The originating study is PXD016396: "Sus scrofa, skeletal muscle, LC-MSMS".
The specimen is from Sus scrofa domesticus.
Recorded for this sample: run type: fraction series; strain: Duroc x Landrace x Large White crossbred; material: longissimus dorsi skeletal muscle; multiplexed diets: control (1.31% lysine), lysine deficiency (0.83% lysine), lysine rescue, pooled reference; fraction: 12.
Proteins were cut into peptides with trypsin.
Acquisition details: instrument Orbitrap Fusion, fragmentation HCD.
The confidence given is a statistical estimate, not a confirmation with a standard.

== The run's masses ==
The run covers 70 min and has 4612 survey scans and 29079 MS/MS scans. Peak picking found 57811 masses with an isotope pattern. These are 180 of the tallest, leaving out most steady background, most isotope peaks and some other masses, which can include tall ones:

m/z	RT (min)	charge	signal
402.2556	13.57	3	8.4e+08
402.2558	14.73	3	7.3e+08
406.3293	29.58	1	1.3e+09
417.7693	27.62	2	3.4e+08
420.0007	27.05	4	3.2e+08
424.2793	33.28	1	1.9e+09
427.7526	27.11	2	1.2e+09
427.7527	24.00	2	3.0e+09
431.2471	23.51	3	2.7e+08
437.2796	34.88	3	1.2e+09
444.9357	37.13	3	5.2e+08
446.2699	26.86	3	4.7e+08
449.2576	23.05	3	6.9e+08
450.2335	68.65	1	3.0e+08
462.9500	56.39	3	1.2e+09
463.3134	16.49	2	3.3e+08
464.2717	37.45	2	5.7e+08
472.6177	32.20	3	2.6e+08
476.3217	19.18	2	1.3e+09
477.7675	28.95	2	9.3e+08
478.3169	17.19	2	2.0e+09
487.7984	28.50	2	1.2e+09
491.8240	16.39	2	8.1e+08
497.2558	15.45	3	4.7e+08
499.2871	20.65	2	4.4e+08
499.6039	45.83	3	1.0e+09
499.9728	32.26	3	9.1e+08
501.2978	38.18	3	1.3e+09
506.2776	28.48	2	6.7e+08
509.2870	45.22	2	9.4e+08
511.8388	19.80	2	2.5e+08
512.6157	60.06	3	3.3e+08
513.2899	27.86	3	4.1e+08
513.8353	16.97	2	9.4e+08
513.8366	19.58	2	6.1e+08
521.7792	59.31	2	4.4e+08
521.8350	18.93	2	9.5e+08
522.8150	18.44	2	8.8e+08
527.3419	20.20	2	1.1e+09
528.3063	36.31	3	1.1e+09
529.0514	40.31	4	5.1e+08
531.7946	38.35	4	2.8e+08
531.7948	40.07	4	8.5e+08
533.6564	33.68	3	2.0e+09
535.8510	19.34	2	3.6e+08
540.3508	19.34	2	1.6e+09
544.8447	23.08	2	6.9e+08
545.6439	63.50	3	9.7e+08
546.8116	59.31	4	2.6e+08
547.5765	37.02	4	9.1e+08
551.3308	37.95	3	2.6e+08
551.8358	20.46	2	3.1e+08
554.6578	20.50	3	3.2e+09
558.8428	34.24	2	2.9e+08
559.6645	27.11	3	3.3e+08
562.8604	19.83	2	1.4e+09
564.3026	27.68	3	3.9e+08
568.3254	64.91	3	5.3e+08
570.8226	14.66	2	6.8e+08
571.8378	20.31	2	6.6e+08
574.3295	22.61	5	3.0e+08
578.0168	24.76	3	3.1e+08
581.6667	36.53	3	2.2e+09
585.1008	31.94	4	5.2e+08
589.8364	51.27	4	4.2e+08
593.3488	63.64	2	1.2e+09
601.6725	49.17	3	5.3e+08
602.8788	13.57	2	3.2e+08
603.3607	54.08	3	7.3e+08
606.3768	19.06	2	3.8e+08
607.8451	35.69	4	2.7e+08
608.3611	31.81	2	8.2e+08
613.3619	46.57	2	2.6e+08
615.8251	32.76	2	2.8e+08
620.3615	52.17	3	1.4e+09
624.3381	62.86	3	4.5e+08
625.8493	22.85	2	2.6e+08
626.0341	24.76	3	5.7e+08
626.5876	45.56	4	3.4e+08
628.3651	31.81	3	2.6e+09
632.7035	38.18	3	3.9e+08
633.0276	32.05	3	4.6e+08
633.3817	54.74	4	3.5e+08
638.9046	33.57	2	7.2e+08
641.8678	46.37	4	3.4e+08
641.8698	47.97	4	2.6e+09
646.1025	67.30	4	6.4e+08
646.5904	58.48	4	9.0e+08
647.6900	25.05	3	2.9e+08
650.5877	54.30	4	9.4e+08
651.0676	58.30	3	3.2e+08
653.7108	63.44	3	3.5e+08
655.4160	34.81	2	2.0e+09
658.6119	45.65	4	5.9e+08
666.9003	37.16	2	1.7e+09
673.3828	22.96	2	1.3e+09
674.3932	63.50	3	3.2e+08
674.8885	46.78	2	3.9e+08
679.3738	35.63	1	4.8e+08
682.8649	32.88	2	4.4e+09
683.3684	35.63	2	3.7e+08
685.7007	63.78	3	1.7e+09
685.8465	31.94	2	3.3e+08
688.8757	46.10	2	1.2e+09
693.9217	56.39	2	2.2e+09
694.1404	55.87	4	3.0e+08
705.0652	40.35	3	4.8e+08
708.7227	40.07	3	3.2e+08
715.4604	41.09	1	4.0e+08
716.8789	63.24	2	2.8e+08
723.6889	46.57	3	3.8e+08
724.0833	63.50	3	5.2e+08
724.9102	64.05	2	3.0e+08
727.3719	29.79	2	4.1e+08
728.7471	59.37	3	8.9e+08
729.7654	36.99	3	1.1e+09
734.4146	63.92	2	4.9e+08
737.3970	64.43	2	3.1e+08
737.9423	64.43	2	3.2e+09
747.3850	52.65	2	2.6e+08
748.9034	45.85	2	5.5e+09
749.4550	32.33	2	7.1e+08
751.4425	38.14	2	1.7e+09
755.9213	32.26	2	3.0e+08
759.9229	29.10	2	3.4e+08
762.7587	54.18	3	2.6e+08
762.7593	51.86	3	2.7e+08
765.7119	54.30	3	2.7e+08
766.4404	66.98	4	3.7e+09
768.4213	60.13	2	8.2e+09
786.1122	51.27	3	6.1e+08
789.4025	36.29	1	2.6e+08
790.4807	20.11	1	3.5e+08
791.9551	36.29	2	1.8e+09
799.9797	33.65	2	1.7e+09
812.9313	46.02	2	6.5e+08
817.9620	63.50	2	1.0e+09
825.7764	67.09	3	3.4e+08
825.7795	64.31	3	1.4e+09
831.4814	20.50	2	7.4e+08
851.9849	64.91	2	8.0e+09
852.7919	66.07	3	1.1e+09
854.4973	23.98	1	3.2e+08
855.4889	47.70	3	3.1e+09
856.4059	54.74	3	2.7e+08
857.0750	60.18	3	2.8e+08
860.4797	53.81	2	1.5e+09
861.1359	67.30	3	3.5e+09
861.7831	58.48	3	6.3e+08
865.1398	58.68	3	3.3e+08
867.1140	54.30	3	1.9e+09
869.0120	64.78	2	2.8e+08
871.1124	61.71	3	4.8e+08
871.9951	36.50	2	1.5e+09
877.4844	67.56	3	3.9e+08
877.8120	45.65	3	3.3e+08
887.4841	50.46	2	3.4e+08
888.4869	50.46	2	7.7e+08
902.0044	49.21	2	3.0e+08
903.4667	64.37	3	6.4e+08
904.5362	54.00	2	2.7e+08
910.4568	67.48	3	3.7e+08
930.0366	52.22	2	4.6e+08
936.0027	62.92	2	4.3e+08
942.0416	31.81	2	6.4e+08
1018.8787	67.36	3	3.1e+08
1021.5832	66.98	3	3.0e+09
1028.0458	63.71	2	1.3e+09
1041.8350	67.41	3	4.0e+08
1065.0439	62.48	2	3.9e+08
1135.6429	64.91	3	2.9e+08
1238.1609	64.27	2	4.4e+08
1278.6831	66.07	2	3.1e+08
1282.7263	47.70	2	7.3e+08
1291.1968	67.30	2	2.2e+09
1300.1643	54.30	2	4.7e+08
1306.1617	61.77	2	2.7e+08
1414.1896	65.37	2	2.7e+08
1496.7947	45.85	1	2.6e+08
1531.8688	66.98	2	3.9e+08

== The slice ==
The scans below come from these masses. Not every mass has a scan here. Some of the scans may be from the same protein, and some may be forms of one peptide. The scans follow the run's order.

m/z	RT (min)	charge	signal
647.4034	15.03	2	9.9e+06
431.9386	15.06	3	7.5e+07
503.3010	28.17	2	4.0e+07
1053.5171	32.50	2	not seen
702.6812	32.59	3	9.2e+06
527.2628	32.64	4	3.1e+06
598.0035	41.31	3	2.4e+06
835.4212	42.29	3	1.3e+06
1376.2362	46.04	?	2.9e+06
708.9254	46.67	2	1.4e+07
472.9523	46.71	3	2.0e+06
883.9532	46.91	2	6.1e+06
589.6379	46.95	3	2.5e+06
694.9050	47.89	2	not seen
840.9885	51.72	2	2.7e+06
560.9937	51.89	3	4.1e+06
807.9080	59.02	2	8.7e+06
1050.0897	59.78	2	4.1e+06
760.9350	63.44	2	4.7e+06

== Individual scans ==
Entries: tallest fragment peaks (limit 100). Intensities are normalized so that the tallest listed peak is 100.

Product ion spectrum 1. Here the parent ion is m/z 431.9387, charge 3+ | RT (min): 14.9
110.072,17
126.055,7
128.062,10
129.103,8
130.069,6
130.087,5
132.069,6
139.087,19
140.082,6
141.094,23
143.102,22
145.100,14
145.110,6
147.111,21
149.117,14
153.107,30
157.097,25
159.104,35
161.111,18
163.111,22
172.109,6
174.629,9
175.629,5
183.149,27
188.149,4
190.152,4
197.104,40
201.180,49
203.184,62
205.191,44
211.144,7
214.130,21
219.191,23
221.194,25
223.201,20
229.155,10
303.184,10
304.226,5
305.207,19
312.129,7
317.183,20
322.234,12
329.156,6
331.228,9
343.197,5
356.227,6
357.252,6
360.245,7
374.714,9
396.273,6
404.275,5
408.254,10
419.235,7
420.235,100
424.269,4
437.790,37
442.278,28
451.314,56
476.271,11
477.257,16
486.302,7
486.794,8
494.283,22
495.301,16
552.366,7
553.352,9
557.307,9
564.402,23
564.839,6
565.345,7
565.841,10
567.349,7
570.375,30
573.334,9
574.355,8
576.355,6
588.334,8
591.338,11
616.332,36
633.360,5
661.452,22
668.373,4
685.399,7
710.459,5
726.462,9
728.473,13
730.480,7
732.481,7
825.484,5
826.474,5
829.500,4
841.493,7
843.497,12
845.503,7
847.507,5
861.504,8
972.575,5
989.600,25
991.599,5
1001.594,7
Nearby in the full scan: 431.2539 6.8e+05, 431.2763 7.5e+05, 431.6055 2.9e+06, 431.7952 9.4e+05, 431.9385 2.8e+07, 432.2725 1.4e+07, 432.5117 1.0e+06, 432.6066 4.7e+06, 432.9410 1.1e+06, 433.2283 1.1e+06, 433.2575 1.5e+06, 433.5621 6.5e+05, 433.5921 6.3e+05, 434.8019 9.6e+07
Best match: (+304.21)-AAGEPIK(+304.21) - 80%
Explained peaks:
y3^2+: 331.228
y5^2+: 424.269
y1: 451.314
b3-H2O: 486.302
y2: 564.402
b4: 633.360
y3: 661.452
b6-H2O: 825.484
y5-H2O: 829.500
b6: 843.497
y5: 847.507

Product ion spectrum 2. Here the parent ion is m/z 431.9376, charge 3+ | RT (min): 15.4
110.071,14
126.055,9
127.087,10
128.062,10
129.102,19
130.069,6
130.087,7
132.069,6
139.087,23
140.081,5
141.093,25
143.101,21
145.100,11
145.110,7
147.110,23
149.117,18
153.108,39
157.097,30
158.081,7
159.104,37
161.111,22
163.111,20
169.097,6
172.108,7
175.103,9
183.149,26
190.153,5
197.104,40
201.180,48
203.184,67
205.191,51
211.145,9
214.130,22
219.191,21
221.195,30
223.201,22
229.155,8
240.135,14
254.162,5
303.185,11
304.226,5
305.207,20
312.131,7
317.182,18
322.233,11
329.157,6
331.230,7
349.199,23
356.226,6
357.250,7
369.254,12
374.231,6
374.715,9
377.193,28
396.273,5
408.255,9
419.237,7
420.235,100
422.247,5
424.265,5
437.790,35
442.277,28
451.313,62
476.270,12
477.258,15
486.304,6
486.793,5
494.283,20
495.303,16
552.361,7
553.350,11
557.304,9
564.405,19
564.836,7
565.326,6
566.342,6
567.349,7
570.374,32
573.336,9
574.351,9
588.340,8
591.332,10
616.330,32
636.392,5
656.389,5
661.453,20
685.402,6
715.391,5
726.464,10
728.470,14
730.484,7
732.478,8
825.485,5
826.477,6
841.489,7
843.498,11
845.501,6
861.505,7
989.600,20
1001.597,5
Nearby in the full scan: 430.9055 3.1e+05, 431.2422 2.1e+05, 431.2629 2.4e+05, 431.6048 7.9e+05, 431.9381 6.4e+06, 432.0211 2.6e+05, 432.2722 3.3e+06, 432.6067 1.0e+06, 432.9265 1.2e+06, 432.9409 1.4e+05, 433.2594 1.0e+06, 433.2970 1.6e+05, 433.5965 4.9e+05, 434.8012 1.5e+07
Best match: (+304.21)-AAGEPIK(+304.21) - 85%
Explained peaks:
y3^2+: 331.230
y5^2+: 424.265
y1: 451.313
b3-H2O: 486.304
y2: 564.405
y3: 661.453
b6-H2O: 825.485
b6: 843.498

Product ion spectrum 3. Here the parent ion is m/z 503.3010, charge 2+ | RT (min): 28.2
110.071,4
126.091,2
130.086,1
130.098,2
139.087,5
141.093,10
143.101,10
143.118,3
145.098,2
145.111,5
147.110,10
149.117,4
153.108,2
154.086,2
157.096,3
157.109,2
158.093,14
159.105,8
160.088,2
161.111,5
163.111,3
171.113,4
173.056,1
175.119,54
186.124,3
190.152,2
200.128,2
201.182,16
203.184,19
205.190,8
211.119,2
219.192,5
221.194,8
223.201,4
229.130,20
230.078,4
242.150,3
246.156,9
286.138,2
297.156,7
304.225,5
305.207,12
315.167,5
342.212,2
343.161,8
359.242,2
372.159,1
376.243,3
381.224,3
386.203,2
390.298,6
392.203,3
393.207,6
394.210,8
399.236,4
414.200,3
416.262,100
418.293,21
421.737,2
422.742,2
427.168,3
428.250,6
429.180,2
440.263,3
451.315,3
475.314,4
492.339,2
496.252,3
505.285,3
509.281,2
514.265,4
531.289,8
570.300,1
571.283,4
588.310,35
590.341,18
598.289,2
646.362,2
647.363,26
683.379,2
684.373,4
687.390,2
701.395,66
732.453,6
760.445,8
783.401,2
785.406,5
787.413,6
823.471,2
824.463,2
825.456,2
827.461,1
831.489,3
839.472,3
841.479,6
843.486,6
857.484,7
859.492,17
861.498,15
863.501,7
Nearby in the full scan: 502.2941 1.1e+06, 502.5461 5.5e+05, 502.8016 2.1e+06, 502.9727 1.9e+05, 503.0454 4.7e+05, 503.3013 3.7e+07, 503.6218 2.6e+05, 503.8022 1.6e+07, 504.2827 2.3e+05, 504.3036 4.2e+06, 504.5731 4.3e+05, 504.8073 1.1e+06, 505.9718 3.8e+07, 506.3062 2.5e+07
Best match: (+304.21)-IGDGIAR - 99%
Explained peaks:
internal-GI-CO: 143.118
y1-H2O: 157.109
y1-NH3: 158.093
internal-GI: 171.113
internal-GD: 173.056
y1: 175.119
y2-NH3: 229.130
internal-GDG: 230.078
internal-GIA: 242.150
y2: 246.156
internal-DGI: 286.138
y3-NH3: 342.212
internal-GDGI: 343.161
y3: 359.242
a1: 390.298
y4-NH3: 399.236
y4: 416.262
b1: 418.293
b2: 475.314
y5-NH3: 514.265
y5: 531.289
y6-H2O: 570.300
y6-NH3: 571.283
y6: 588.310
b3: 590.341
b4: 647.363
a5: 732.453
b5: 760.445
b6: 831.489

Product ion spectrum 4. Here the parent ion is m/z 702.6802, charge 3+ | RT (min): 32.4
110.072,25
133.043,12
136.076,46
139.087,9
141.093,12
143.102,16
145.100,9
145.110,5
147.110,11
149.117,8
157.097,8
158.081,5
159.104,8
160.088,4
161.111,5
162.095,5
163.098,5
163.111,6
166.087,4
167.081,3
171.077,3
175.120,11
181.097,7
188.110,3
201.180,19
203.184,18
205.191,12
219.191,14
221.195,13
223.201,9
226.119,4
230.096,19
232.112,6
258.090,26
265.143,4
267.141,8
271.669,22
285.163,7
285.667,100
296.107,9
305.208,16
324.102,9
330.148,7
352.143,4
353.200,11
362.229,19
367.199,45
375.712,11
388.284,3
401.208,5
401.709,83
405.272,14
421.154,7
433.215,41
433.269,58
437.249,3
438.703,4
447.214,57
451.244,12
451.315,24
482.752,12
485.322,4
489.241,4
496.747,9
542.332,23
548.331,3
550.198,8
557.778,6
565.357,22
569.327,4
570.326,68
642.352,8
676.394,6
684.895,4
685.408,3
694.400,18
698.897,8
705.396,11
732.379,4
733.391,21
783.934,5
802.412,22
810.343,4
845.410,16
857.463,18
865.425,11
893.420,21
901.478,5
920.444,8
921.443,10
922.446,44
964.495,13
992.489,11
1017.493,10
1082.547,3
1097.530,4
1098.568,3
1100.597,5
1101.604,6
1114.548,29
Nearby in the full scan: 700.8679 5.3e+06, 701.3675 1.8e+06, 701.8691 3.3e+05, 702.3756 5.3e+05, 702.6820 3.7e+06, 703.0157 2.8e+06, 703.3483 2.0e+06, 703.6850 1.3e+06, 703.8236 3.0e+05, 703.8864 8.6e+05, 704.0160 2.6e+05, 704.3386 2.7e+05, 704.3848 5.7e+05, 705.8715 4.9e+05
Best match: (+304.21)-GAHYC(+57.02)VPC(+57.02)YENK(+304.21) - 99%
Explained peaks:
immonium H: 110.072
immonium C(cam): 133.043
immonium Y: 136.076
internal-PC(+57.02)-CO: 230.096
internal-PC(+57.02): 258.090
b3^2+: 285.667
internal-YC(+57.02)-CO: 296.107
internal-YC(+57.02): 324.102
b1: 362.229
b4^2+: 367.199
a2: 405.272
internal-PC(+57.02)Y: 421.154
b2: 433.269
b5^2+: 447.214
y1: 451.315
b6^2+: 496.747
a3: 542.332
y2-NH3: 548.331
internal-PC(+57.02)YE: 550.198
y6^2+: 557.778
y2: 565.357
b3: 570.326
y3-H2O: 676.394
y3: 694.400
a4: 705.396
b4: 733.391
y4: 857.463
a5: 865.425
b5: 893.420
a6: 964.495
b6: 992.489
y5: 1017.493
y6: 1114.548

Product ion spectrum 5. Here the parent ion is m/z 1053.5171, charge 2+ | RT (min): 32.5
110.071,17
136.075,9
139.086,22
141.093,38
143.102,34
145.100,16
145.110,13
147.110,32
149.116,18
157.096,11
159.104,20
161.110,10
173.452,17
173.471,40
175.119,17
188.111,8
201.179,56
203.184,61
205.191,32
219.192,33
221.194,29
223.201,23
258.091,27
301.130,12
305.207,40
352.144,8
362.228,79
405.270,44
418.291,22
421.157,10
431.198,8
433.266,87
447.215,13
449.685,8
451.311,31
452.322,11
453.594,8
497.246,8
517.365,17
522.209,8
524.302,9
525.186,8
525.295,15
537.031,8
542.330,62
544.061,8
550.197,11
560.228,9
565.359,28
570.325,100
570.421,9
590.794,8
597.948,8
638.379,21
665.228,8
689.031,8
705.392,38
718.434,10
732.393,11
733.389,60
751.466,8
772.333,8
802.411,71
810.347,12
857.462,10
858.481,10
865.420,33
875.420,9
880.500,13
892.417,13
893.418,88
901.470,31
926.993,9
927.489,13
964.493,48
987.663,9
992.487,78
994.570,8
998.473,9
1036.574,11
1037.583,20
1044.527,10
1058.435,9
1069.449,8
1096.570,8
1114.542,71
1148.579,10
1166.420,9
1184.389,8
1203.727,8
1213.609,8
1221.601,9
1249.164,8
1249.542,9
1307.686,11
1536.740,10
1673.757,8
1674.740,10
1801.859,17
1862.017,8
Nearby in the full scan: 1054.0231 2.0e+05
The same neutral mass as scan 4, at another charge and at about the same time. Shared peaks include scan 4's b3, b4, b5, b6, y1, y2, y4 and y6.
Best match: (+304.21)-GAHYC(+57.02)VPC(+57.02)YENK(+304.21) - 99%
Explained peaks:
immonium H: 110.071
immonium Y: 136.075
b1: 362.228
a2: 405.270
b2: 433.266
y1: 451.311
a3: 542.330
internal-HYC(+57.02)V: 560.228
y2: 565.359
b3: 570.325
a4: 705.392
b4: 733.389
y4: 857.462
a5: 865.420
b5: 893.418
a6: 964.493
b6: 992.487
y6: 1114.542
y7: 1213.609
y10: 1673.757

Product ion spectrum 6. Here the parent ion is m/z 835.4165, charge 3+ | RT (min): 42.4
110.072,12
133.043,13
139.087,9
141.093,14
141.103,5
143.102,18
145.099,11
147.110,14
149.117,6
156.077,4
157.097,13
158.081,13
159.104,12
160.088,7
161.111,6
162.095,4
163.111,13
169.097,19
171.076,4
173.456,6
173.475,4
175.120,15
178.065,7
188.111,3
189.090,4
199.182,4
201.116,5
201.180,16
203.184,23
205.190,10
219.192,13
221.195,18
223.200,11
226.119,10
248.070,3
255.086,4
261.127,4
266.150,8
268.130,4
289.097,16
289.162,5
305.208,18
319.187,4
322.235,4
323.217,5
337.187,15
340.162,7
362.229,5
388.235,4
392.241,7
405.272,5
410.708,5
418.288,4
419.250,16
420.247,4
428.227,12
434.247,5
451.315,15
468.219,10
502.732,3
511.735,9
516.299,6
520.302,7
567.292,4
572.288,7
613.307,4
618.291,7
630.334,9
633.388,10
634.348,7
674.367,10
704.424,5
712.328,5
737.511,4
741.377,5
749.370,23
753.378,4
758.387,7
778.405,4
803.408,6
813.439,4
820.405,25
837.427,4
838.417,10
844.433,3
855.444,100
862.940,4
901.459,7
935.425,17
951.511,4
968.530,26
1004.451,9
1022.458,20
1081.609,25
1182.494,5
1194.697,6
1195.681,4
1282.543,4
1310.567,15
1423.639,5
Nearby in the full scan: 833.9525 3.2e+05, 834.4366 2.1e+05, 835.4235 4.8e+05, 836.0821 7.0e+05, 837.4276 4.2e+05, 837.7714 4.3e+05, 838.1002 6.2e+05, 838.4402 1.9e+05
Best match: (+304.21)-NTNDAN(+0.98)SC(+57.02)QIIIPQNQVNR - 99%
Explained peaks:
immonium C(cam): 133.043
y1: 175.120
y2: 289.162
internal-PQN: 340.162
y3: 388.235
b1: 419.250
y7^2+: 428.227
internal-PQNQ: 468.219
y4: 516.299
b2: 520.302
internal-PQNQV: 567.292
y5-NH3: 613.307
y5: 630.334
b3: 634.348
y6-NH3: 741.377
b4: 749.370
y6: 758.387
b5: 820.405
y7-NH3: 838.417
y7: 855.444
b6: 935.425
y8-NH3: 951.511
y8: 968.530
b7-H2O: 1004.451
b7: 1022.458
y9: 1081.609
b8: 1182.494
y10: 1194.697
b9: 1310.567
b10: 1423.639

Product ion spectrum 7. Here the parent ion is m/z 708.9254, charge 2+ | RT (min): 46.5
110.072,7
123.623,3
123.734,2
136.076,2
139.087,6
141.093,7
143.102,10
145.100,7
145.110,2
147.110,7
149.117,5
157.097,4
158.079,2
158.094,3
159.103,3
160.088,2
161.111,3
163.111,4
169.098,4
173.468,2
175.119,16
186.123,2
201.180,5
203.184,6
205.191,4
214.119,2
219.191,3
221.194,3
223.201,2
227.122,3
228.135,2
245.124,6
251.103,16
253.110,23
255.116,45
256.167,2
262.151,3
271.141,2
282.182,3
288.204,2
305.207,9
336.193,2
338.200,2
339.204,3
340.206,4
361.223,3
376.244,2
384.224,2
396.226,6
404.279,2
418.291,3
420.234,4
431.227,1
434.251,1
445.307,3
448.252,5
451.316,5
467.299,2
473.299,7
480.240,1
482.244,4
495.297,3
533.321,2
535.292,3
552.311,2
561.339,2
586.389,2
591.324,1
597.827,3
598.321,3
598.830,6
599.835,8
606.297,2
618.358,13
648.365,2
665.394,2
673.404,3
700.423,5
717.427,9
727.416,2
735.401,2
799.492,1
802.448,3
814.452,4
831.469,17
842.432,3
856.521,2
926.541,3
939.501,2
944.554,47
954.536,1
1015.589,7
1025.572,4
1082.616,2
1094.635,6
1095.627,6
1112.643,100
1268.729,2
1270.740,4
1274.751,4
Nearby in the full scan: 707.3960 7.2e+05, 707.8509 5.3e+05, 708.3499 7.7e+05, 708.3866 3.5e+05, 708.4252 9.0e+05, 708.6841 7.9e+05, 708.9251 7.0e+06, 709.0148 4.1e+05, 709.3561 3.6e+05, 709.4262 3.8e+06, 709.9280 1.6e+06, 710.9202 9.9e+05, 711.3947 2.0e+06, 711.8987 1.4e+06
Best match: (+304.21)-PAINVGLSVSR - 99%
Explained peaks:
y1-NH3: 158.094
y1: 175.119
y2-NH3: 245.124
y2: 262.151
internal-NVG: 271.141
y3: 361.223
internal-INVG: 384.224
y4-NH3: 431.227
a2: 445.307
y4: 448.252
b2: 473.299
y5: 561.339
b3: 586.389
y6: 618.358
b4: 700.423
y7: 717.427
b5: 799.492
y8-NH3: 814.452
y8: 831.469
b6: 856.521
y9-H2O: 926.541
y9: 944.554
y10: 1015.589

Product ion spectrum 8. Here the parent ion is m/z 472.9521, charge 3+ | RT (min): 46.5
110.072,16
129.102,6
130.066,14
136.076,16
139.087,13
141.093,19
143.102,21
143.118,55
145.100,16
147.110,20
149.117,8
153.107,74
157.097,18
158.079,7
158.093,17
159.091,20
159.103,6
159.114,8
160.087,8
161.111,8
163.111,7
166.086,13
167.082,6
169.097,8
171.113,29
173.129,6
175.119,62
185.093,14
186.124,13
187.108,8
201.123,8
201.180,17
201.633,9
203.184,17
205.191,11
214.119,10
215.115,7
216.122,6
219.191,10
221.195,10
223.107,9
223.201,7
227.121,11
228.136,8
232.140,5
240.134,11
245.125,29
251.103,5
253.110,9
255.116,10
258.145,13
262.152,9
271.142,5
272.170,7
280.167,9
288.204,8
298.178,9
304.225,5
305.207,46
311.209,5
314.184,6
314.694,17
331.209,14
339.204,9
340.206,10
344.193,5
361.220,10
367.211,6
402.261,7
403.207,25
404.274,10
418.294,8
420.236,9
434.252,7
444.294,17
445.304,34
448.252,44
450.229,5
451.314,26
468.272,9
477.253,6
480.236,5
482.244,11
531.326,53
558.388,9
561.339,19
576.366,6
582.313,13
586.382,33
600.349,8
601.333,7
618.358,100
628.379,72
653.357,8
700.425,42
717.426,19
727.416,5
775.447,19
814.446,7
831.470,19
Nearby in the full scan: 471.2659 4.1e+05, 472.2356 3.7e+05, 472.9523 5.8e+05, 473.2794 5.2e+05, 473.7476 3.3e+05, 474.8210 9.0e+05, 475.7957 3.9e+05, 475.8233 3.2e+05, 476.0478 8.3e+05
Same neutral mass as scan 7, in a different charge state and at about the same time. Recurring here: that scan's y1, y2, y3, y4, y5, y6, y7 and y8.
Best match: (+304.21)-PAINVGLSVSR - 99%
Explained peaks:
y1-NH3: 158.093
y1: 175.119
internal-GLS-H2O: 240.134
y2-NH3: 245.125
internal-GLS: 258.145
y2: 262.152
internal-NVG: 271.142
y10^3+: 339.204
y3-NH3: 344.193
y3: 361.220
a2: 445.304
y4: 448.252
a3: 558.388
y5: 561.339
b3: 586.382
y6-H2O: 600.349
y6-NH3: 601.333
y6: 618.358
b4: 700.425
y7: 717.426
y8-NH3: 814.446
y8: 831.470

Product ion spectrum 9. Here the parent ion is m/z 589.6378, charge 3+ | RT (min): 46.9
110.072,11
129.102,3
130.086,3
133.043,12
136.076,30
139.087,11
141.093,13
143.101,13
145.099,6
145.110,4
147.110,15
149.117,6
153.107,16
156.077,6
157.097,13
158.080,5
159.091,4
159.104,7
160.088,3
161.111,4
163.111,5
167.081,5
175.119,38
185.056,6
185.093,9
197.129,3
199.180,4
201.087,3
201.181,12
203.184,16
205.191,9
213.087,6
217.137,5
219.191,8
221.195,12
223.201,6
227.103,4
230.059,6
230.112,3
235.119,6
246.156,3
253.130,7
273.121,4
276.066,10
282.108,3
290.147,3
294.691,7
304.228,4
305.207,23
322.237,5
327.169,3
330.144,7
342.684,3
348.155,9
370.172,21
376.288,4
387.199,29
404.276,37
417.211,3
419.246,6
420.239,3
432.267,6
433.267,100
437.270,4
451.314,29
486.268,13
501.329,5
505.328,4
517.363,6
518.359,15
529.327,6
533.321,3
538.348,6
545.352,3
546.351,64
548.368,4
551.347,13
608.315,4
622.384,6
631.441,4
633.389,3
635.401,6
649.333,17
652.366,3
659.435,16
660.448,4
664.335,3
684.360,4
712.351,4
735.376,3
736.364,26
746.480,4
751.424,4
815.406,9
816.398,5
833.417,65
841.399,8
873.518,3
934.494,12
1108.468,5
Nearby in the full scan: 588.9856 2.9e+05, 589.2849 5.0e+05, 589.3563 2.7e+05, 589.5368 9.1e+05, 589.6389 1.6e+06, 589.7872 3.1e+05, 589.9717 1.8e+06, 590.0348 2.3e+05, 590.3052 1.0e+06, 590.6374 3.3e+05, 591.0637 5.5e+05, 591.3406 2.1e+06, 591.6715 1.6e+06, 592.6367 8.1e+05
Best match: (+304.21)-QLIC(+57.02)DPSYVPDR - 99%
Explained peaks:
immonium C(cam): 133.043
immonium Y: 136.076
internal-PS-CO: 157.097
internal-PS-H2O: 167.081
y1: 175.119
internal-PS: 185.093
internal-VP: 197.129
internal-DP: 213.087
y2-NH3: 273.121
internal-C(+57.02)D: 276.066
y2: 290.147
internal-PSY-H2O: 330.144
internal-PSY: 348.155
y3-NH3: 370.172
y3: 387.199
y7^2+: 417.211
b1: 433.267
y4: 486.268
a2: 518.359
b2-NH3: 529.327
b2: 546.351
a3: 631.441
y5: 649.333
b3: 659.435
y6: 736.364
y7-H2O: 815.406
y7-NH3: 816.398
y7: 833.417
b5: 934.494
y9: 1108.468

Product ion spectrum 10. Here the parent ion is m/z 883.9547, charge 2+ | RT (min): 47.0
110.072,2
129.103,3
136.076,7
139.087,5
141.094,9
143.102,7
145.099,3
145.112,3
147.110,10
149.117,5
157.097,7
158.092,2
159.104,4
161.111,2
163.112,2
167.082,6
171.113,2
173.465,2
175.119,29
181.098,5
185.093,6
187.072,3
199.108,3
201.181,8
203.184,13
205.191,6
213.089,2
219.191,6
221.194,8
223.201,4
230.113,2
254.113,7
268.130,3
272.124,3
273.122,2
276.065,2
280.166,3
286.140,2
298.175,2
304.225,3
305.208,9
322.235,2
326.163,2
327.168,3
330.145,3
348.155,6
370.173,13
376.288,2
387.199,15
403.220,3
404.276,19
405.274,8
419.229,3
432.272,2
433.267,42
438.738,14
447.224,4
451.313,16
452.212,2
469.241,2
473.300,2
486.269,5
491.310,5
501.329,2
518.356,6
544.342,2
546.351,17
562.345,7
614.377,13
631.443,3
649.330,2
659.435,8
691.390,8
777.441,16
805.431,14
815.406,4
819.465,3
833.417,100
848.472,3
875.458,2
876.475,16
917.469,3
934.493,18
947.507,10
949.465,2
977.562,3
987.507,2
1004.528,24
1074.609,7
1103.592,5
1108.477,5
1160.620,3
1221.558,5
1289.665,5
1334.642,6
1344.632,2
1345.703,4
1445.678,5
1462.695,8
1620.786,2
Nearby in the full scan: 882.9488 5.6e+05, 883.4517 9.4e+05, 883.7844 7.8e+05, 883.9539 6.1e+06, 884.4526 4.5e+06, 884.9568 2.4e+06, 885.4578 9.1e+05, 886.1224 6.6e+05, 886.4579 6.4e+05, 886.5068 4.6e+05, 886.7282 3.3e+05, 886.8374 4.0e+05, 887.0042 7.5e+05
Same neutral mass as scan 9, at another charge and at about the same time. Recurring here: scan 9's b3, b5, y1, y3, y4, y5, y7 and y9.
Best match: (+304.21)-QLIC(+57.02)DPSYVPDR - 99%
Explained peaks:
immonium Y: 136.076
internal-PS-CO: 157.097
y1-NH3: 158.092
internal-PS-H2O: 167.082
y1: 175.119
internal-PS: 185.093
internal-DP: 213.089
y2-NH3: 273.122
internal-C(+57.02)D: 276.065
internal-PSY-H2O: 330.145
internal-PSY: 348.155
y3-NH3: 370.173
y3: 387.199
a1: 405.274
b1: 433.267
internal-PSYV: 447.224
y4-NH3: 469.241
y4: 486.269
a2: 518.356
b2: 546.351
a3: 631.443
y5: 649.330
b3: 659.435
y7-H2O: 815.406
b4: 819.465
y7: 833.417
parent-NH3^2+: 875.458
b5-NH3: 917.469
b5: 934.493
y9: 1108.477
y10: 1221.558
y11: 1334.642

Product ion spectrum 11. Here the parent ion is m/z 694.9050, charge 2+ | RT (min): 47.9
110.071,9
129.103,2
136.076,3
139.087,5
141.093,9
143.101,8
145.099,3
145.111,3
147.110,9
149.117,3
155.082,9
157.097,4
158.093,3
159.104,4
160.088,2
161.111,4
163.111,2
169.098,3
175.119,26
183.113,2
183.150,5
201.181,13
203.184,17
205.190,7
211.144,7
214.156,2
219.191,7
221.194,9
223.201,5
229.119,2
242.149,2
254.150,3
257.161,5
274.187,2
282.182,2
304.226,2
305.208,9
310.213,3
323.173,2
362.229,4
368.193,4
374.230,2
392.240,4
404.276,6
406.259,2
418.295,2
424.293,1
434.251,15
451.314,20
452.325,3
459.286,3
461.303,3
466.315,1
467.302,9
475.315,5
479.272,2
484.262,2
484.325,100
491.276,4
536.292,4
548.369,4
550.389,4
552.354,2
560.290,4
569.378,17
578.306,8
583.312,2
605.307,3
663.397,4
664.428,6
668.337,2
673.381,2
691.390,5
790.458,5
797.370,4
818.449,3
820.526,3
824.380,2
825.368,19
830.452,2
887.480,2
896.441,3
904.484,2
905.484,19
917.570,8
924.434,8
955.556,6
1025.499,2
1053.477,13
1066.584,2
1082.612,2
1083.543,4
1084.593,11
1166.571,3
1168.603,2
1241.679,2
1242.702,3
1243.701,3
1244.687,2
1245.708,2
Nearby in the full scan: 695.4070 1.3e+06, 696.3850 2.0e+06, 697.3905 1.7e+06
Best match: (+304.21)-EGSIVDPLVR - 99%
Explained peaks:
y1-NH3: 158.093
y1: 175.119
y2-NH3: 257.161
y2: 274.187
internal-PLV: 310.213
y7^2+: 406.259
b1: 434.251
y4-H2O: 466.315
y4-NH3: 467.302
y4: 484.325
b2: 491.276
b3-H2O: 560.290
b3: 578.306
a4: 663.397
b4-H2O: 673.381
b4: 691.390
b5: 790.458
b6-H2O: 887.480
b6: 905.484
y9: 955.556

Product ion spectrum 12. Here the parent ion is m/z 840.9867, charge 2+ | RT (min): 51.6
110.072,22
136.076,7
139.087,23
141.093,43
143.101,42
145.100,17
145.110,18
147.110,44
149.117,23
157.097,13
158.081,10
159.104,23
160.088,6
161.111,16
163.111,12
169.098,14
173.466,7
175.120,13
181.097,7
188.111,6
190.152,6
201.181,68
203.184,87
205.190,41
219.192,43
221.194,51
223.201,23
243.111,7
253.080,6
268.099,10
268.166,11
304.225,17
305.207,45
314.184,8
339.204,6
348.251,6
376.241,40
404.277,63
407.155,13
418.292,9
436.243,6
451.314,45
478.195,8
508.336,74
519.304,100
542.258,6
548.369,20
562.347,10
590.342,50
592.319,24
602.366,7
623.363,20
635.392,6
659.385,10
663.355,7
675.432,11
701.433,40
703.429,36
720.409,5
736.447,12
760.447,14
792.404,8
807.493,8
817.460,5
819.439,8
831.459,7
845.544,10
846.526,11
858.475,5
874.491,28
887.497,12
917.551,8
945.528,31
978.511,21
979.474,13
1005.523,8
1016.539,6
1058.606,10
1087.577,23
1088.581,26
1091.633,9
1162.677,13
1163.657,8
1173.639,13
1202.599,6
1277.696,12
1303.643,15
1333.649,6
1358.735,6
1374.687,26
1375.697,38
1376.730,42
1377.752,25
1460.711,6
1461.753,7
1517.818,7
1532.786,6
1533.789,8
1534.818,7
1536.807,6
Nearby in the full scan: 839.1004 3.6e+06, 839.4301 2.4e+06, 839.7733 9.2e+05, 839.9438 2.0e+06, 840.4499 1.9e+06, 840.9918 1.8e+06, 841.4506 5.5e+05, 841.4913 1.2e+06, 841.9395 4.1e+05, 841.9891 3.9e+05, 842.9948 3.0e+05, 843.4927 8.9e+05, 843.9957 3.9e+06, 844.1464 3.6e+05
Best match: (+304.21)-VDALGNAIDGK(+304.21) - 99%
Explained peaks:
b1: 404.277
y1: 451.314
y2: 508.336
b2: 519.304
a3: 562.347
b3: 590.342
y3: 623.363
a4: 675.432
b4: 703.429
y4: 736.447
b5: 760.447
y5: 807.493
b6: 874.491
b7: 945.528
b8: 1058.606
y8: 1091.633
y9: 1162.677
b9: 1173.639
y10: 1277.696

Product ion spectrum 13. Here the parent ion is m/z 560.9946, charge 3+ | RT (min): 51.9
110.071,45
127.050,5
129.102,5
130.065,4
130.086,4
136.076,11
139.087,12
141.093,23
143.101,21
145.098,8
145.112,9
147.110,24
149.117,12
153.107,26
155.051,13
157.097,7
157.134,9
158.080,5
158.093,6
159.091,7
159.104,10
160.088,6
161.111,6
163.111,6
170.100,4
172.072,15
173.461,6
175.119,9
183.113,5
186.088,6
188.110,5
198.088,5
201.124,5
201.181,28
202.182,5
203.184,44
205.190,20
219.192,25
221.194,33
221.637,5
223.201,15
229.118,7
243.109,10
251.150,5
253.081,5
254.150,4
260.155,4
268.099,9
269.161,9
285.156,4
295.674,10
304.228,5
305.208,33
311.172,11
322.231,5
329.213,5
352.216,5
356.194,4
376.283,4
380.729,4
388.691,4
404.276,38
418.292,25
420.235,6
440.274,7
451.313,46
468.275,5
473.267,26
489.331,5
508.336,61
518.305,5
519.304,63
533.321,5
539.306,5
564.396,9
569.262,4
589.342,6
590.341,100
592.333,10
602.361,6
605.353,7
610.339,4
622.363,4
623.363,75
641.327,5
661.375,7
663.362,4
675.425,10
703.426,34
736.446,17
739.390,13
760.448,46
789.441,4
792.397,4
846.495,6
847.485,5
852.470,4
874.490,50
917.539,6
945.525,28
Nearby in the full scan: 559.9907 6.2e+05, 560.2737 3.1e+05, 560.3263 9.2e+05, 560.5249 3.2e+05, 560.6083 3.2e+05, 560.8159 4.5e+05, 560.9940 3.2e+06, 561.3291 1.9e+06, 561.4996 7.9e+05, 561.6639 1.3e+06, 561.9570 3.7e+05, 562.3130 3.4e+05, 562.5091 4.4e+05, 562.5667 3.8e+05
Same neutral mass as scan 12, in a different charge state and at about the same time. Shared peaks include scan 12's b4, b5, b6, b7, y1, y2, y3 and y4.
Best match: (+304.21)-VDALGNAIDGK(+304.21) - 99%
Explained peaks:
internal-GNA: 243.109
internal-LGN: 285.156
a1: 376.283
b1: 404.276
y1: 451.313
y2: 508.336
b2: 519.304
b3: 590.341
y3-H2O: 605.353
y3: 623.363
a4: 675.425
b4: 703.426
y4: 736.446
b5: 760.448
a6: 846.495
b6: 874.490
b7: 945.525

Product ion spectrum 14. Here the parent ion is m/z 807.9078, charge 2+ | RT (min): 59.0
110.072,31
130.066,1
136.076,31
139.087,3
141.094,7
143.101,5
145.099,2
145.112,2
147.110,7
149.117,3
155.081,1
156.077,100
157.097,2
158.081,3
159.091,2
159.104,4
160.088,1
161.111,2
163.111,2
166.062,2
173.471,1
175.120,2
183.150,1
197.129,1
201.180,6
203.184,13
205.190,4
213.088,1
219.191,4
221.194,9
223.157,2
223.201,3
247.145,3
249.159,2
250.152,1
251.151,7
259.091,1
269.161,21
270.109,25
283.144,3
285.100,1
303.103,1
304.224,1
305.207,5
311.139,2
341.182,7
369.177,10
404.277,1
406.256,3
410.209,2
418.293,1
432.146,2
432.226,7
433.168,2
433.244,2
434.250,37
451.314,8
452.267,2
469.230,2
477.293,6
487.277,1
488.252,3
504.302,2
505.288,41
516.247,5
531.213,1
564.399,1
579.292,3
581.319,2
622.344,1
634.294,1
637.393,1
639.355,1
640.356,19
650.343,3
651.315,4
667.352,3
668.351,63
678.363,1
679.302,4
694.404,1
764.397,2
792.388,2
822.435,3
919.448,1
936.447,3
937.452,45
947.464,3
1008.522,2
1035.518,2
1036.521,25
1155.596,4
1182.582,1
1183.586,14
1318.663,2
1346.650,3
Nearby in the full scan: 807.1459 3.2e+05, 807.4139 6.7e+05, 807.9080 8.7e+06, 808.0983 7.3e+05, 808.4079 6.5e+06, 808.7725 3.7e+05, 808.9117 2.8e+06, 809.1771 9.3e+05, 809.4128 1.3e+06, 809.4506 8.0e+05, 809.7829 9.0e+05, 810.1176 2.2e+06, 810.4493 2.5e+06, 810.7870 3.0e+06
Best match: (+304.21)-EAYPGDVFYLH - 99%
Explained peaks:
immonium H: 110.072
immonium Y: 136.076
internal-PG: 155.081
y1: 156.077
internal-VF: 247.145
y2-H2O: 251.151
y2: 269.161
internal-PGD: 270.109
internal-FY-CO: 283.144
internal-FY: 311.139
internal-PGDV: 369.177
a1: 406.256
internal-VFY: 410.209
y3: 432.226
internal-YPGD: 433.168
b1: 434.250
a2: 477.293
b2-H2O: 487.277
b2: 505.288
internal-PGDVF: 516.247
y4: 579.292
a3: 640.356
b3-H2O: 650.343
b3: 668.351
y5: 678.363
b5: 822.435
b6-H2O: 919.448
b6: 937.452
y8: 947.464
a7: 1008.522
b7: 1036.521
a8: 1155.596
b8: 1183.586
a9: 1318.663
b9: 1346.650

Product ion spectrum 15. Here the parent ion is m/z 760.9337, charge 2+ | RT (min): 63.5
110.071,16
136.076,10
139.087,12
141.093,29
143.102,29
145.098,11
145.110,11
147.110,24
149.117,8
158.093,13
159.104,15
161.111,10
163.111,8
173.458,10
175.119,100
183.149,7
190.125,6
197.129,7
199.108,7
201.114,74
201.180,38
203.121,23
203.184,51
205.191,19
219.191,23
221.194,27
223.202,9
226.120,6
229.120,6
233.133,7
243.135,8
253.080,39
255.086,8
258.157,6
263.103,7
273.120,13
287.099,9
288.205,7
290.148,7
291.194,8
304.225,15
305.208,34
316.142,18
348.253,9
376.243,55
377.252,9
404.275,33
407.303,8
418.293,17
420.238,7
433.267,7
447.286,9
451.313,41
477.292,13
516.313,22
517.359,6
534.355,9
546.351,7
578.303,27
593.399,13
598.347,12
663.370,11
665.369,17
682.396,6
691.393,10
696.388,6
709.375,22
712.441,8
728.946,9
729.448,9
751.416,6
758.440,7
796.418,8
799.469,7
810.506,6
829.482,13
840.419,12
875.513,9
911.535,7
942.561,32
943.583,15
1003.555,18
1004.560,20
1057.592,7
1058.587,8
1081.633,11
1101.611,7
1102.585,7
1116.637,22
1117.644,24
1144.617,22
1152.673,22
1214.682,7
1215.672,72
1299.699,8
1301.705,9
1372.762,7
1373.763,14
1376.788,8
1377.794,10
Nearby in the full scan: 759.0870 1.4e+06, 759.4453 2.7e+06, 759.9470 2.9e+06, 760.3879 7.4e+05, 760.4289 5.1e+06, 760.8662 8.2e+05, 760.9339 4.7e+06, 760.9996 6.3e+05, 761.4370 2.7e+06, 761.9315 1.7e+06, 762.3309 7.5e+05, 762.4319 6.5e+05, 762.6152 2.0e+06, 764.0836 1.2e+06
Best match: (+304.21)-ASDLALELIDR at M+1 - 99%
Explained peaks:
y1-NH3: 158.093
y1: 175.119
y2-NH3: 273.120
y2: 290.148
a1: 348.253
b1: 376.243
y4: 516.313
b3: 578.303
b4: 691.393
parent-H2O^2+: 751.416
y6: 758.440
y7: 829.482
b6: 875.513
y8: 942.561
b7: 1004.560
y9: 1057.592
y9 isotope: 1058.587
b8: 1117.644
y10: 1144.617

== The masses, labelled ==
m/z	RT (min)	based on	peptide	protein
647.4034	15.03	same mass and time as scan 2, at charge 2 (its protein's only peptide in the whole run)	(+304.21)-AAGEPIK(+304.21)	DNAJC2 (rests on one peptide)
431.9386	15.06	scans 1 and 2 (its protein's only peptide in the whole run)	(+304.21)-AAGEPIK(+304.21)	DNAJC2 (rests on one peptide)
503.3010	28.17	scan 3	(+304.21)-IGDGIAR	ATP5F1A
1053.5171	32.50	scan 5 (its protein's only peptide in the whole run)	(+304.21)-GAHYC(+57.02)VPC(+57.02)YENK(+304.21)	FHL3 (rests on one peptide)
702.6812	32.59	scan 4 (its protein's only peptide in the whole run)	(+304.21)-GAHYC(+57.02)VPC(+57.02)YENK(+304.21)	FHL3 (rests on one peptide)
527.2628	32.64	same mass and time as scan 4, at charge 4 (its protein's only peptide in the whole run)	(+304.21)-GAHYC(+57.02)VPC(+57.02)YENK(+304.21)	FHL3 (rests on one peptide)
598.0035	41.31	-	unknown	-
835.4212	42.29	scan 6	(+304.21)-NTNDAN(+0.98)SC(+57.02)QIIIPQNQVNR	GDI1
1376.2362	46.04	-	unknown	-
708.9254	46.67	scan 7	(+304.21)-PAINVGLSVSR	ATP5F1A
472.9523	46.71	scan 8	(+304.21)-PAINVGLSVSR	ATP5F1A
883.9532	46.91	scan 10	(+304.21)-QLIC(+57.02)DPSYVPDR	GDI1
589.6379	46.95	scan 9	(+304.21)-QLIC(+57.02)DPSYVPDR	GDI1
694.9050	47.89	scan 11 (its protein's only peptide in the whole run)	(+304.21)-EGSIVDPLVR	PLCD4 (rests on one peptide)
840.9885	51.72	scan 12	(+304.21)-VDALGNAIDGK(+304.21)	ATP5F1A
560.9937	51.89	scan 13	(+304.21)-VDALGNAIDGK(+304.21)	ATP5F1A
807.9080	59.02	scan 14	(+304.21)-EAYPGDVFYLH	ATP5F1A
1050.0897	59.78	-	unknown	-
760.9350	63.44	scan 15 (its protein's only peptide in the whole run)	(+304.21)-ASDLALELIDR at M+1	PLCD4 (rests on one peptide)

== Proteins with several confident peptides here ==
- Scans 3, 7, 8, 12, 13 and 14: 4 peptides of ATP synthase F(1) complex subunit alpha, mitochondrial (ATP5F1A, P80021). These scans cover residues 77-83, 151-161, 335-345 and 406-416 of its 553 residues.
- Scans 6, 9 and 10: 2 peptides of Rab GDP dissociation inhibitor (GDI1, A0A287BJD1). These scans cover residues 393-404 and 424-442 of its 561 residues.
- Scans 11 and 15: 2 peptides of 1-phosphatidylinositol 4,5-bisphosphate phosphodiesterase delta-4 (PLCD4, Q8SPR7). These scans cover residues 248-258 and 657-666 of its 772 residues.